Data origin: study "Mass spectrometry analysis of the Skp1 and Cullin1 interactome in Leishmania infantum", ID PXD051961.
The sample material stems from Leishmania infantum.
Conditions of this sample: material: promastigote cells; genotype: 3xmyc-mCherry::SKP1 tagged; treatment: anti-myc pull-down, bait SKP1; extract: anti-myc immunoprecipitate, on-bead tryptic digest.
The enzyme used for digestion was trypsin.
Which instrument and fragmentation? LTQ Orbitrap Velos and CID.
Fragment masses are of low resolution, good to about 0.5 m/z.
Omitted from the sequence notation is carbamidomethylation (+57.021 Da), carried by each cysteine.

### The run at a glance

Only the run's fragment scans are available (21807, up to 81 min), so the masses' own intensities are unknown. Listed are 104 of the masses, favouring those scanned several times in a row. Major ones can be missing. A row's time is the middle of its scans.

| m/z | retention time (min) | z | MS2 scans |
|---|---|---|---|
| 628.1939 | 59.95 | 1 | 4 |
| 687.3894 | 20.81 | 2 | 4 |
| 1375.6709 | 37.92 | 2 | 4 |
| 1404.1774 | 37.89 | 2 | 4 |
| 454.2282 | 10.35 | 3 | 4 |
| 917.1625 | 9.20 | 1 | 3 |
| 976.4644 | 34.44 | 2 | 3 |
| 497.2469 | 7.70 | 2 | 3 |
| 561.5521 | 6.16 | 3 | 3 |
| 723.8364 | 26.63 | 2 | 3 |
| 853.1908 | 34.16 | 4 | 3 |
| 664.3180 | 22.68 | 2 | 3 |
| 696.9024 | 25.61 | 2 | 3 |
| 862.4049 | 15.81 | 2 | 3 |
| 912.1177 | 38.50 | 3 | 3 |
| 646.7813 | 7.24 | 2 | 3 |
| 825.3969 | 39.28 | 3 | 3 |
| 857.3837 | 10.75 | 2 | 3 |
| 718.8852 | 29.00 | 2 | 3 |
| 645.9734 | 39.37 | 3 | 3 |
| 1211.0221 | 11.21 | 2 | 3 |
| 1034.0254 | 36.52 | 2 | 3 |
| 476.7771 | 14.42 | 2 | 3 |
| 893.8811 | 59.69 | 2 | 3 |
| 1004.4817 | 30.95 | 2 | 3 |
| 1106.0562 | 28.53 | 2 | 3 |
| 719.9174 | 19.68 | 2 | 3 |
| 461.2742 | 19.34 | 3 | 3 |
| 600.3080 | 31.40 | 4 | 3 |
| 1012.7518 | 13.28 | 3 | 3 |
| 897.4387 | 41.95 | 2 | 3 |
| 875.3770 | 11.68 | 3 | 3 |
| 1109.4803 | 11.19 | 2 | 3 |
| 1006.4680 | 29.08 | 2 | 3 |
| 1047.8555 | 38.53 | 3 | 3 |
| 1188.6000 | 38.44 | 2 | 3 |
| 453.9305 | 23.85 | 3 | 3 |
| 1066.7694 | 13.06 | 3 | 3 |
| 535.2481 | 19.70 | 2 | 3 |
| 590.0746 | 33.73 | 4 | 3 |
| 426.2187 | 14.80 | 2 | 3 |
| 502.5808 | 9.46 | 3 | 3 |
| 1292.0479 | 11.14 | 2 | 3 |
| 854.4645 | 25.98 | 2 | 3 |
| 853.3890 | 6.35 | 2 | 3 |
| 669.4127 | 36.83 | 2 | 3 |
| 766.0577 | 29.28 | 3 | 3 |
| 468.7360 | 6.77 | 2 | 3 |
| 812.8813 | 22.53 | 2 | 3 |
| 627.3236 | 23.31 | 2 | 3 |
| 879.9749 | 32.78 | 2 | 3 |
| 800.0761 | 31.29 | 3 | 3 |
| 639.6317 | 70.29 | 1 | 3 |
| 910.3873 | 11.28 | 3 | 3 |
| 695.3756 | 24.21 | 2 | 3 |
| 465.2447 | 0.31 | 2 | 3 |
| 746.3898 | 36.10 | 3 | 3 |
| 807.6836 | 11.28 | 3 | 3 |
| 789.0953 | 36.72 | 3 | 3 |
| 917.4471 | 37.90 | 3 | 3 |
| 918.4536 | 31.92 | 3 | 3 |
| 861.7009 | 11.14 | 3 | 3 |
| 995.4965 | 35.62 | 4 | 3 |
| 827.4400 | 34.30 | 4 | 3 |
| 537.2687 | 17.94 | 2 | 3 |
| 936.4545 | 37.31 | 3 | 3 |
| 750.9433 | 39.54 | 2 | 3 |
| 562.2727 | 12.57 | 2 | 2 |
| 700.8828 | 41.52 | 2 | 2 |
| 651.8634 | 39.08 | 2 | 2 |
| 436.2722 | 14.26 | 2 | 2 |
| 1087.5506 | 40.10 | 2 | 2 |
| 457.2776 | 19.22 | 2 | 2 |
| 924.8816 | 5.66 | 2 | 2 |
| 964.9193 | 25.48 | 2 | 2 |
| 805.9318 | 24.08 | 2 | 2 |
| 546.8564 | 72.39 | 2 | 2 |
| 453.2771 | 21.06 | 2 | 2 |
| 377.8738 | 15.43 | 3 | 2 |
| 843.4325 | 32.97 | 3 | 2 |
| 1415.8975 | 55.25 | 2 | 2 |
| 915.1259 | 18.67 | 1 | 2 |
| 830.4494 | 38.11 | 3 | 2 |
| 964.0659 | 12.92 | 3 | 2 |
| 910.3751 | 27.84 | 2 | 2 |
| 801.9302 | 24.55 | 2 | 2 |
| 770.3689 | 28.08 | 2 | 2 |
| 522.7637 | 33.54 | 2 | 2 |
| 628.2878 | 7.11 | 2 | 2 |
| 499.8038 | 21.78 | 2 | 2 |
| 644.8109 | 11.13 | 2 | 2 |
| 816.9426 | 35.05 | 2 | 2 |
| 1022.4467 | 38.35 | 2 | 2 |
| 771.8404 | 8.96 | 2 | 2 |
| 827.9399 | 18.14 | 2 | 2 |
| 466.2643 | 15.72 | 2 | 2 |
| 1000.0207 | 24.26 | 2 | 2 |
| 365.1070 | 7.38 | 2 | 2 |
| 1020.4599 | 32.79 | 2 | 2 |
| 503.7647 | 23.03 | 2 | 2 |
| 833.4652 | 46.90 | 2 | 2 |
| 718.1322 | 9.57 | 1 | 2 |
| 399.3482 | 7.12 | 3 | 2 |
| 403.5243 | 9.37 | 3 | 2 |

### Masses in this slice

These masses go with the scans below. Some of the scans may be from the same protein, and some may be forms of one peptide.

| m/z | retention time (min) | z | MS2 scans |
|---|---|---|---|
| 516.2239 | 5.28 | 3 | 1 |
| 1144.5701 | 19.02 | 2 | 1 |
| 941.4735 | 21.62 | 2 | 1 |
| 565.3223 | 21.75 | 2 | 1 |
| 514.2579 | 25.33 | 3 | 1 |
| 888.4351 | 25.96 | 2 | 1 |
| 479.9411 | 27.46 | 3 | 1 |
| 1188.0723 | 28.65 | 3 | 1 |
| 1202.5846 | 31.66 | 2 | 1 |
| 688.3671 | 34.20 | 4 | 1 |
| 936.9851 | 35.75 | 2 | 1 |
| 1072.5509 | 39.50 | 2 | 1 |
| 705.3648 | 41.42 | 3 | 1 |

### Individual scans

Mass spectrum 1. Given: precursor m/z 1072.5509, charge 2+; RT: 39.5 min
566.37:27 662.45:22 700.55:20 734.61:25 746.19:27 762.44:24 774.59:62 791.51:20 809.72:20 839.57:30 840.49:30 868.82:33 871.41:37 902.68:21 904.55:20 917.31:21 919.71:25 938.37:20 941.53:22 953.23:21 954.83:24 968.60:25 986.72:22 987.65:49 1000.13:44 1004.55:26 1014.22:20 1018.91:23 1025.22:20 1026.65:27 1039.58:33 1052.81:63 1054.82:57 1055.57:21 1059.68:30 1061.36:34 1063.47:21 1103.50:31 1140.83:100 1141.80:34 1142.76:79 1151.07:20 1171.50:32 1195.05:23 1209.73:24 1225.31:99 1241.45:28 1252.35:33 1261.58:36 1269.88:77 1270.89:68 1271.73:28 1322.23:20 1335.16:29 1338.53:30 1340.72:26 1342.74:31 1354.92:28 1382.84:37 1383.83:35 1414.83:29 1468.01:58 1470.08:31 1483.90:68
Peak annotations: 774.59 [y7]; 1140.83 [y11]; 1269.88 [y12]; 1382.84 [y13]; 762.44 [b7]; 1004.55 [b9]; 1483.90 [y14 or b14]; 1141.80 [y11 M+1]; 1270.89 [y12 M+1]; 1383.83 [y13 M+1]
Candidate: ANCIDSTLEAPVVIASELNK
Confidence: 90%
From: rRNA 2'-O-methyltransferase fibrillarin (LINF_360038800, A0A6L0Y2A2)

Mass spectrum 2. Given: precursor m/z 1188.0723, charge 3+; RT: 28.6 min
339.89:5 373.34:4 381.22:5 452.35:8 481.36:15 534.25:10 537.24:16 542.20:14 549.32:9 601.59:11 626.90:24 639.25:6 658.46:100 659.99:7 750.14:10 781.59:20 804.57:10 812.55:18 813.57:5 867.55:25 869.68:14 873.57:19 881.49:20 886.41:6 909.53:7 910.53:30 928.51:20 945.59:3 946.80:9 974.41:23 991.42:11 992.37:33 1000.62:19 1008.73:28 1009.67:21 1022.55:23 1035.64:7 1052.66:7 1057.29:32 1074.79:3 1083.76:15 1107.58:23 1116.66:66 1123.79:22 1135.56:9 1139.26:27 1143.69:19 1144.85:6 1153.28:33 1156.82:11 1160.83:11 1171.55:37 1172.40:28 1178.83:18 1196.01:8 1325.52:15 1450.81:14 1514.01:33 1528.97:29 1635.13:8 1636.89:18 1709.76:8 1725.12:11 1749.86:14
Peak annotations: no ion series assigned
Candidate: none found

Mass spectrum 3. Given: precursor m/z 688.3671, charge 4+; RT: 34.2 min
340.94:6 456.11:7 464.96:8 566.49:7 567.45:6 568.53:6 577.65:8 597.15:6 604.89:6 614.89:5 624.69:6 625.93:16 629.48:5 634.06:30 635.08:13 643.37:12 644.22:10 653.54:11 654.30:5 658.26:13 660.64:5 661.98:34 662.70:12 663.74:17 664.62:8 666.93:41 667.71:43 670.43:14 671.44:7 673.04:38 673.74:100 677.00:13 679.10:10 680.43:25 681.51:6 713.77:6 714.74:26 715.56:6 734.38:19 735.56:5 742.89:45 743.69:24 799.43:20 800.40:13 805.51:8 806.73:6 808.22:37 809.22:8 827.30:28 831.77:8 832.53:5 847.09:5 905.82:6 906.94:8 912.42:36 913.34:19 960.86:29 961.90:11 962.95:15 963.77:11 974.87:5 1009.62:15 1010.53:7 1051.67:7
Peak annotations: 566.49 [y5]; 742.89 [y14++]; 799.43 [y15++]; 912.42 [y17++]; 960.86 [y18++]; 673.04 [y19+++]; 734.38 [b6]; 962.95 [b18++]; 677.00 [y13-H2O++]; 735.56 [b6 M+1]
Candidate: CSKPTCPPPELLGGPSVFIFPPKPK
Confidence: 55%

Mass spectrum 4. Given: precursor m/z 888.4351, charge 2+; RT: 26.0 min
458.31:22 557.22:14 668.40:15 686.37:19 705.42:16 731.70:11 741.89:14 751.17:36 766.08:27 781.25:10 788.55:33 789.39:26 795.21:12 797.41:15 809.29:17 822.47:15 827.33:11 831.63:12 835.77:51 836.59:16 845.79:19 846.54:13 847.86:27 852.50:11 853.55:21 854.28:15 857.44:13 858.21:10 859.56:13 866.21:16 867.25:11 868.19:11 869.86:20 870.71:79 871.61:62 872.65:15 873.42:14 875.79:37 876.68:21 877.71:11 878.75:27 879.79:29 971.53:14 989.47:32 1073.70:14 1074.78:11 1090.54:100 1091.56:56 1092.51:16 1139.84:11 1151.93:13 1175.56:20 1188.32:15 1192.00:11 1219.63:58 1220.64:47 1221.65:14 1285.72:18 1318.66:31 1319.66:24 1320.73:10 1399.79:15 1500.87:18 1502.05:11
Peak annotations: 788.55 [y7]; 1073.70 [y10]; 1285.72 [y12]; 1399.79 [y14]; 1500.87 [y15]; 751.17 [y15++]; 686.37 [b7-NH3]; 857.44 [b9-H2O]; 1074.78 [y10 M+1]; 1502.05 [y15 M+1]
Candidate: FQTGGPDGDLGSNELLR
Confidence: 99%
From: NAD-specific glutamate dehydrogenase (LINF_150018300, A0A6L0X3U7)

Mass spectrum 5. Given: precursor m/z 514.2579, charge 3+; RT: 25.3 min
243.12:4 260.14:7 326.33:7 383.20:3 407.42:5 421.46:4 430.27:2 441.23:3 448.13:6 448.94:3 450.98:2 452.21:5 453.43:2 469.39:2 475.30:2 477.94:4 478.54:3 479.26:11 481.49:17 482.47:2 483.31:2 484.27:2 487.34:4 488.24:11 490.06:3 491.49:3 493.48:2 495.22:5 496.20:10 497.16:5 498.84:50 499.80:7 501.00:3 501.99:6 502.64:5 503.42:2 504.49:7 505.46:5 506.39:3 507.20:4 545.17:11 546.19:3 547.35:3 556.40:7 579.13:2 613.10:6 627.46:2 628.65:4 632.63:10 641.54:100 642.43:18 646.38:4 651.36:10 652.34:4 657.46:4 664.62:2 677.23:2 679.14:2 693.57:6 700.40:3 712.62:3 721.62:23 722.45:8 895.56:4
Peak annotations: 441.23 [y3]; 651.36 [y5]; 895.56 [y7]; 498.84 [y8++]; 641.54 [y11++]; 721.62 [y12++]; 481.49 [y12+++]; 260.14 [b2]; 430.27 [b4]; 545.17 [b5]; 646.38 [b6]; 632.63 [y11-H2O++]; 546.19 [b5 M+1]; 652.34 [y5 M+1]
Candidate: VCGLDTPFPLHER
Confidence: 99%
From: 3-methyl-2-oxobutanoate dehydrogenase (2-methylpropanoyl-transferring) (LINF_350005600, A0A6L0XR67)

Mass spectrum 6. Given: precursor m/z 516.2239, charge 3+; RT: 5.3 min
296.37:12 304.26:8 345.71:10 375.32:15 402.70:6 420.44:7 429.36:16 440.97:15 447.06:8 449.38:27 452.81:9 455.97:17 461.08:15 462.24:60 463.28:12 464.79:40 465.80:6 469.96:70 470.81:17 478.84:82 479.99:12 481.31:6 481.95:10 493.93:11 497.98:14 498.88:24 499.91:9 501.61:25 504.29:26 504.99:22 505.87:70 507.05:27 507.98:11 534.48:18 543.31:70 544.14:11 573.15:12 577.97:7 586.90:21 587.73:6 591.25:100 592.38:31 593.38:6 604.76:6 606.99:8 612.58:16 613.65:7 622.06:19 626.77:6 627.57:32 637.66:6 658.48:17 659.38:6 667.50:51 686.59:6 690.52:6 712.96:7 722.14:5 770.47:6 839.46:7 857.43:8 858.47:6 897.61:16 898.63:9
Peak annotations: 304.26 [y2]; 375.32 [y3]; 462.24 [y4]; 591.25 [y5]; 296.37 [y5++]; 690.52 [y6]; 345.71 [y6++]; 667.50 [y12++]; 770.47 [b7]; 857.43 [b8]; 429.36 [b8++]; 478.84 [b9++]; 543.31 [b10++]; 586.90 [b11++]; 469.96 [b9-H2O++]; 463.28 [y4 M+1]; 592.38 [y5 M+1]
Candidate: NVCHGSDSVESAER
Confidence: 99%
From: Nucleoside diphosphate kinase (LINF_320036700, A0A6L0XYD8)

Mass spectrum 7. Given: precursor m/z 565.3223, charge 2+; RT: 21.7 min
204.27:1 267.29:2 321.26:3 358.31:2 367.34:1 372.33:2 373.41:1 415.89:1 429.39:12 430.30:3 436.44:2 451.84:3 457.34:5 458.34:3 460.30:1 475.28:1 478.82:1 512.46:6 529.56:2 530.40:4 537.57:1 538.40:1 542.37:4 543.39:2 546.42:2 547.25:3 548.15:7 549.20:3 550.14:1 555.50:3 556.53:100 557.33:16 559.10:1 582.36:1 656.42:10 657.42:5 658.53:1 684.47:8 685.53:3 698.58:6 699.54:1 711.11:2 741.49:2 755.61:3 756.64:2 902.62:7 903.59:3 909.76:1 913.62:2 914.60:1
Peak annotations: 429.39 [y5]; 542.37 [y6]; 656.42 [y7]; 755.61 [y8]; 902.62 [y9]; 451.84 [y9++]; 358.31 [b3-NH3]; 457.34 [b4-NH3]; 684.47 [b6-NH3]; 556.53 [precursor-H2O++]; 430.30 [y5 M+1]; 543.39 [y6 M+1]; 657.42 [y7 M+1]; 685.53 [b6-NH3 M+1]; 756.64 [y8 M+1]; 903.59 [y9 M+1]
Candidate: QVFVNLGPAGK
Confidence: 99%
From: Splicing_factor_ptsr1-like_protein (LINF_070014900, A0A6L0WKV8)

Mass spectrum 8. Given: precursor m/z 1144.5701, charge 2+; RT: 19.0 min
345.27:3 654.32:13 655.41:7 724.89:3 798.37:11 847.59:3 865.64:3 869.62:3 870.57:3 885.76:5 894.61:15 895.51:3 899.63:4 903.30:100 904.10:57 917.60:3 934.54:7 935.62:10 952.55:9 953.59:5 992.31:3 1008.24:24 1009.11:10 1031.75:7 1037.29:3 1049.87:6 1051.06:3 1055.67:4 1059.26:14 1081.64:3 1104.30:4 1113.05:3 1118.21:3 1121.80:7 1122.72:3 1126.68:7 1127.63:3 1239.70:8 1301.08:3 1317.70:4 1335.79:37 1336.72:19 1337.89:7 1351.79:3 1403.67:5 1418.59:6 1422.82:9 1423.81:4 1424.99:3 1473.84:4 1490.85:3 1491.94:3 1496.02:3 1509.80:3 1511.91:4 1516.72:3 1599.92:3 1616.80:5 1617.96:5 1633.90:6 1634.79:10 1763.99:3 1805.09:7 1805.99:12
Peak annotations: 345.27 [y3]; 654.32 [y6]; 798.37 [y8]; 869.62 [y9]; 1055.67 [y11]; 1239.70 [y13]; 1805.99 [y19]; 903.30 [y19++]; 1059.26 [y22++]; 865.64 [b9]; 952.55 [b10]; 1490.85 [b16]; 1634.79 [b18]; 894.61 [y19-H2O++]; 847.59 [b9-H2O]; 934.54 [b10-H2O]; 935.62 [b10-NH3]; 1031.75 [b11-H2O]; 1473.84 [b16-NH3]; 1616.80 [b18-H2O]; 655.41 [y6 M+1]; 953.59 [b10 M+1]; 1491.94 [b16 M+1]; 1617.96 [b18-H2O M+1]
Candidate: GNTPLPPTSSPPSN[Deamidated]AAGSPPDAVR
Confidence: 80%
Runners-up: GNTPLPPTSSPPSNAAGSPPDAVR as its M+1 isotope, probability 10%
Either deamidation, or the instrument picked a heavier isotope.
From: F-box_domain/F-box-like/Kelch_motif /Galactose_oxidase_-_central_domain_containing_protein_-_putative (LINF_240015400, A0A6L0XEF5)

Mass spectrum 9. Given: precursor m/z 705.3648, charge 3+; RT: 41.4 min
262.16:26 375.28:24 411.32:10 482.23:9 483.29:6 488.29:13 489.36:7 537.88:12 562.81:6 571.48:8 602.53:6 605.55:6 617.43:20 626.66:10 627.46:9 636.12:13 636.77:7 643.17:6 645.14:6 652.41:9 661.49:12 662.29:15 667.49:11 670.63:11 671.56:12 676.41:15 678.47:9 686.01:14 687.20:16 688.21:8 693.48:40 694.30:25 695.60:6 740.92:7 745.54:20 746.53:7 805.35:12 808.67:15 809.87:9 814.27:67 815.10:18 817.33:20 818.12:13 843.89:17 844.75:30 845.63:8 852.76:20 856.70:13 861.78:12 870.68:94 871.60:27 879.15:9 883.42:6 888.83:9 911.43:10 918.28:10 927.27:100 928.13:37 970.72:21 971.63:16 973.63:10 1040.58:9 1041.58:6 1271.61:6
Peak annotations: 262.16 [y2]; 375.28 [y3]; 488.29 [y4]; 617.43 [y5]; 745.54 [y6]; 973.63 [y8]; 537.88 [y9++]; 602.53 [y10++]; 817.33 [y15++]; 852.76 [y16++]; 411.32 [b5]; 482.23 [b6]; 911.43 [b11]; 1040.58 [b12]; 571.48 [b13++]; 636.12 [b14++]; 814.27 [b17++]; 870.68 [b18++]; 927.27 [b19++]; 970.72 [b20++]; 678.47 [y12-H2O++]; 879.15 [y17-H2O++]; 676.41 [b15-H2O++]; 746.53 [y6 M+1]; 1041.58 [b12 M+1]
Candidate: GGPQAAGTTAVETEVQELLSR
Confidence: 99%
From: Kinesin-like protein (LINF_190007400, A0A6L0XIJ3)

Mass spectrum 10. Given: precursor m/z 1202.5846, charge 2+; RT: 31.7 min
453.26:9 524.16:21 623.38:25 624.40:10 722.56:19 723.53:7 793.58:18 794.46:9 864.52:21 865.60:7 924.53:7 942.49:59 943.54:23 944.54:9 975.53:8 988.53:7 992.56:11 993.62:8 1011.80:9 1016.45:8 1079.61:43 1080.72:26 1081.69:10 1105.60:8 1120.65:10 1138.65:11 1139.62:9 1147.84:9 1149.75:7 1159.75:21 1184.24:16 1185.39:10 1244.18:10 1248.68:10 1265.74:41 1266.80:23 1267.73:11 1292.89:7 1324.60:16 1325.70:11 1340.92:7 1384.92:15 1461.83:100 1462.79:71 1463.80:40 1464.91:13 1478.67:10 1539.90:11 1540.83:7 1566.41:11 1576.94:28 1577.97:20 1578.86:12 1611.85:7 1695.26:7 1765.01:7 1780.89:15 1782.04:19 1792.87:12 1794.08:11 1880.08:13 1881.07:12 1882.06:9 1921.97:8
Peak annotations: 453.26 [y3]; 623.38 [y5]; 793.58 [y7]; 864.52 [y8]; 992.56 [y9]; 1079.61 [y10]; 1265.74 [y11]; 1461.83 [y13]; 1576.94 [y14]; 1792.87 [y16]; 942.49 [b9]; 1138.65 [b11]; 1324.60 [b12]; 1539.90 [b14]; 1780.89 [b17]; 1880.08 [b18]; 975.53 [y9-NH3]; 1248.68 [y11-NH3]; 1149.75 [y21-H2O++]; 924.53 [b9-H2O]; 1120.65 [b11-H2O]; 722.56 [y6 or y13-H2O++]; 624.40 [y5 M+1]; 794.46 [y7 M+1]; 865.60 [y8 M+1]; 943.54 [b9 M+1]; 993.62 [y9 M+1]; 1080.72 [y10 M+1]; 1139.62 [b11 M+1]; 1266.80 [y11 M+1]; 1325.70 [b12 M+1]; 1462.79 [y13 M+1]; 1540.83 [b14 M+1]; 1577.97 [y14 M+1]; 1782.04 [b17 M+1]; 1881.07 [b18 M+1]
Candidate: SPGLQQSEDPVWSQAAVVAYDR as its M+1 isotope
Confidence: 98%
From: F-box_domain/F-box-like/Kelch_motif /Galactose_oxidase_-_central_domain_containing_protein_-_putative (LINF_240015400, A0A6L0XEF5)

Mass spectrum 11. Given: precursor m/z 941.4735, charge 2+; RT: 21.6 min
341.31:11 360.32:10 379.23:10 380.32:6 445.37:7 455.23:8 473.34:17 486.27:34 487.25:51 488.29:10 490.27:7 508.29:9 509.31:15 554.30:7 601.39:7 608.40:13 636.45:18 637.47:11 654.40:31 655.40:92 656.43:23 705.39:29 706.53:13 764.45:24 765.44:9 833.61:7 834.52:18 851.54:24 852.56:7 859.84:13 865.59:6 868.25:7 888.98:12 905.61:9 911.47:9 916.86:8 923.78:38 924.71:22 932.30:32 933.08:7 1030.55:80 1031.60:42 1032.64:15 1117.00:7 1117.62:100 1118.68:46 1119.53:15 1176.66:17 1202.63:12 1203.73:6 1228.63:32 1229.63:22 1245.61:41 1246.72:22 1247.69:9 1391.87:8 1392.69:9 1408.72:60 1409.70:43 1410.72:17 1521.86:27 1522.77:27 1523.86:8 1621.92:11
Peak annotations: 490.27 [y4]; 705.39 [y6]; 1030.55 [y9]; 1117.62 [y10]; 1245.61 [y11]; 1408.72 [y12]; 1521.86 [y13]; 859.84 [y15++]; 360.32 [b3]; 473.34 [b4]; 636.45 [b5]; 764.45 [b6]; 851.54 [b7]; 1176.66 [b10]; 1391.87 [b12]; 601.39 [y5-NH3]; 1228.63 [y11-NH3]; 455.23 [b4-H2O]; 833.61 [b7-H2O]; 445.37 [a4]; 608.40 [a5]; 834.52 [y7 or b7-NH3]; 932.30 [precursor-H2O++]; 706.53 [y6 M+1]; 765.44 [b6 M+1]; 852.56 [b7 M+1]; 1031.60 [y9 M+1]; 1118.68 [y10 M+1]; 1229.63 [y11-NH3 M+1]; 1246.72 [y11 M+1]; 1392.69 [b12 M+1]; 1409.70 [y12 M+1]; 1522.77 [y13 M+1]
Candidate: YPVLYQSPVESQSQQK as its M+1 isotope
Confidence: 55%
Runners-up: YPVLYQSPVESQ[Deamidated]SQQK, probability 30%
Either deamidation, or the instrument picked a heavier isotope.
From: Hypothetical_protein_-_conserved (LINF_140020700, A0A6L0WVU1)

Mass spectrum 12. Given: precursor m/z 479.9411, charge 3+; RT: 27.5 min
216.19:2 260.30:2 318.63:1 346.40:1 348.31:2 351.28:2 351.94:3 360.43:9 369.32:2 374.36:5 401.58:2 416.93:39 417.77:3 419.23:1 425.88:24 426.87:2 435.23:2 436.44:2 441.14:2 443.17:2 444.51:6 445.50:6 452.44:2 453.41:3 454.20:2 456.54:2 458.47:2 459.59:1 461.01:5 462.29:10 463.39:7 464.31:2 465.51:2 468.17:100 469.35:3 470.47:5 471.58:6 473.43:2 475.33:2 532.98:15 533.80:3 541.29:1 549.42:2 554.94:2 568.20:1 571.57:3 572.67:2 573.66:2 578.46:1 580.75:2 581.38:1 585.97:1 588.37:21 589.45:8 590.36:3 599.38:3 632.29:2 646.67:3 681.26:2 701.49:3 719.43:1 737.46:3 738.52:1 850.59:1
Peak annotations: 260.30 [y2]; 374.36 [y3]; 475.33 [y4]; 588.37 [y5]; 701.49 [y6]; 549.42 [b6]; 737.46 [b8]; 425.88 [b9++]; 532.98 [b11++]; 360.43 [b8-H2O++]; 416.93 [b9-H2O++]; 589.45 [y5 M+1]; 738.52 [b8 M+1]
Candidate: HGAPSVSTILTNIK
Confidence: 99%
From: 60S_ribosomal_protein_L21_-_putative (LINF_160009700, A0A6L0X5K4)

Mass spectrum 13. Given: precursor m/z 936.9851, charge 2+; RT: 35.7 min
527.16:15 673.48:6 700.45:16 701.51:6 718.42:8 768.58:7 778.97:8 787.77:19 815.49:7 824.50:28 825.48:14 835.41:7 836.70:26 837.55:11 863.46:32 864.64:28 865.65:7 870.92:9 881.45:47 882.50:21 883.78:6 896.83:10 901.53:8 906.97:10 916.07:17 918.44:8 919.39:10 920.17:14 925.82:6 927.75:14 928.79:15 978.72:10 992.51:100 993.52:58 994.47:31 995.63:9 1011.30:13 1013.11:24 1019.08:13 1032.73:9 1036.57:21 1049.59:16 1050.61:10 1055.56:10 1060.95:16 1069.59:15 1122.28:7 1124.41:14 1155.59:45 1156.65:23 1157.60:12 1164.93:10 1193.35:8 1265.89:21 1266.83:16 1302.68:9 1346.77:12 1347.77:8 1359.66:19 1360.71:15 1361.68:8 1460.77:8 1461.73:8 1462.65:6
Peak annotations: 527.16 [y4]; 824.50 [y7]; 992.51 [y9]; 1155.59 [y10]; 1302.68 [y11]; 1359.66 [y12]; 1460.77 [y13]; 718.42 [b7]; 881.45 [b8]; 1049.59 [b10]; 1346.77 [b13]; 700.45 [b7-H2O]; 863.46 [b8-H2O]; 701.51 [b7-H2O M+1]; 825.48 [y7 M+1]; 882.50 [b8 M+1]; 993.52 [y9 M+1]; 1050.61 [b10 M+1]; 1156.65 [y10 M+1]; 1347.77 [b13 M+1]; 1360.71 [y12 M+1]; 1461.73 [y13 M+1]
Candidate: SLVLTGFYPAPSIGYCK
Confidence: 99%
From: F-box_domain/F-box-like/Kelch_motif /Galactose_oxidase_-_central_domain_containing_protein_-_putative (LINF_240015400, A0A6L0XEF5)

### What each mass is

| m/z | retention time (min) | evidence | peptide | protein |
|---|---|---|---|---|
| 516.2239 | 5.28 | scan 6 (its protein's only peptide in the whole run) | NVCHGSDSVESAER | Nucleoside diphosphate kinase (A0A6L0XYD8) (rests on one peptide) |
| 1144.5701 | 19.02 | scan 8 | GNTPLPPTSSPPSN[Deamidated]AAGSPPDAVR (uncertain) | F-box_domain/F-box-like/Kelch_motif /Galactose_oxidase_-_central_domain_containing_protein_-_putative (A0A6L0XEF5) |
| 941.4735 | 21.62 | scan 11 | YPVLYQSPVESQSQQK as its M+1 isotope (uncertain) | Hypothetical_protein_-_conserved (A0A6L0WVU1) |
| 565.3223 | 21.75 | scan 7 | QVFVNLGPAGK | Splicing_factor_ptsr1-like_protein (A0A6L0WKV8) |
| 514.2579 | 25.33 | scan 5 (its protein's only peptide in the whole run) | VCGLDTPFPLHER | 3-methyl-2-oxobutanoate dehydrogenase (2-methylpropanoyl-transferring) (A0A6L0XR67) (rests on one peptide) |
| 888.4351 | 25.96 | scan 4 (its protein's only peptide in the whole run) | FQTGGPDGDLGSNELLR | NAD-specific glutamate dehydrogenase (A0A6L0X3U7) (rests on one peptide) |
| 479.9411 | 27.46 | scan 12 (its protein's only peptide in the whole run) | HGAPSVSTILTNIK | 60S_ribosomal_protein_L21_-_putative (A0A6L0X5K4) (rests on one peptide) |
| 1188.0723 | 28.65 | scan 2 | unknown | - |
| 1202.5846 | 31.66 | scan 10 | SPGLQQSEDPVWSQAAVVAYDR as its M+1 isotope | F-box_domain/F-box-like/Kelch_motif /Galactose_oxidase_-_central_domain_containing_protein_-_putative (A0A6L0XEF5) |
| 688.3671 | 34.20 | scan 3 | CSKPTCPPPELLGGPSVFIFPPKPK (uncertain) | - |
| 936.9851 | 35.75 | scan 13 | SLVLTGFYPAPSIGYCK | F-box_domain/F-box-like/Kelch_motif /Galactose_oxidase_-_central_domain_containing_protein_-_putative (A0A6L0XEF5) |
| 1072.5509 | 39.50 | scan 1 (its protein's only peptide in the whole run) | ANCIDSTLEAPVVIASELNK | rRNA 2'-O-methyltransferase fibrillarin (A0A6L0Y2A2) (rests on one peptide) |
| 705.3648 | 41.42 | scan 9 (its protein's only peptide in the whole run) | GGPQAAGTTAVETEVQELLSR | Kinesin-like protein (A0A6L0XIJ3) (rests on one peptide) |

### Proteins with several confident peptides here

- Scans 8, 10 and 13: 3 peptides of F-box_domain/F-box-like/Kelch_motif /Galactose_oxidase_-_central_domain_containing_protein_-_putative (LINF_240015400, A0A6L0XEF5). These scans cover residues 227-248, 791-807 and 851-874 of its 981 residues.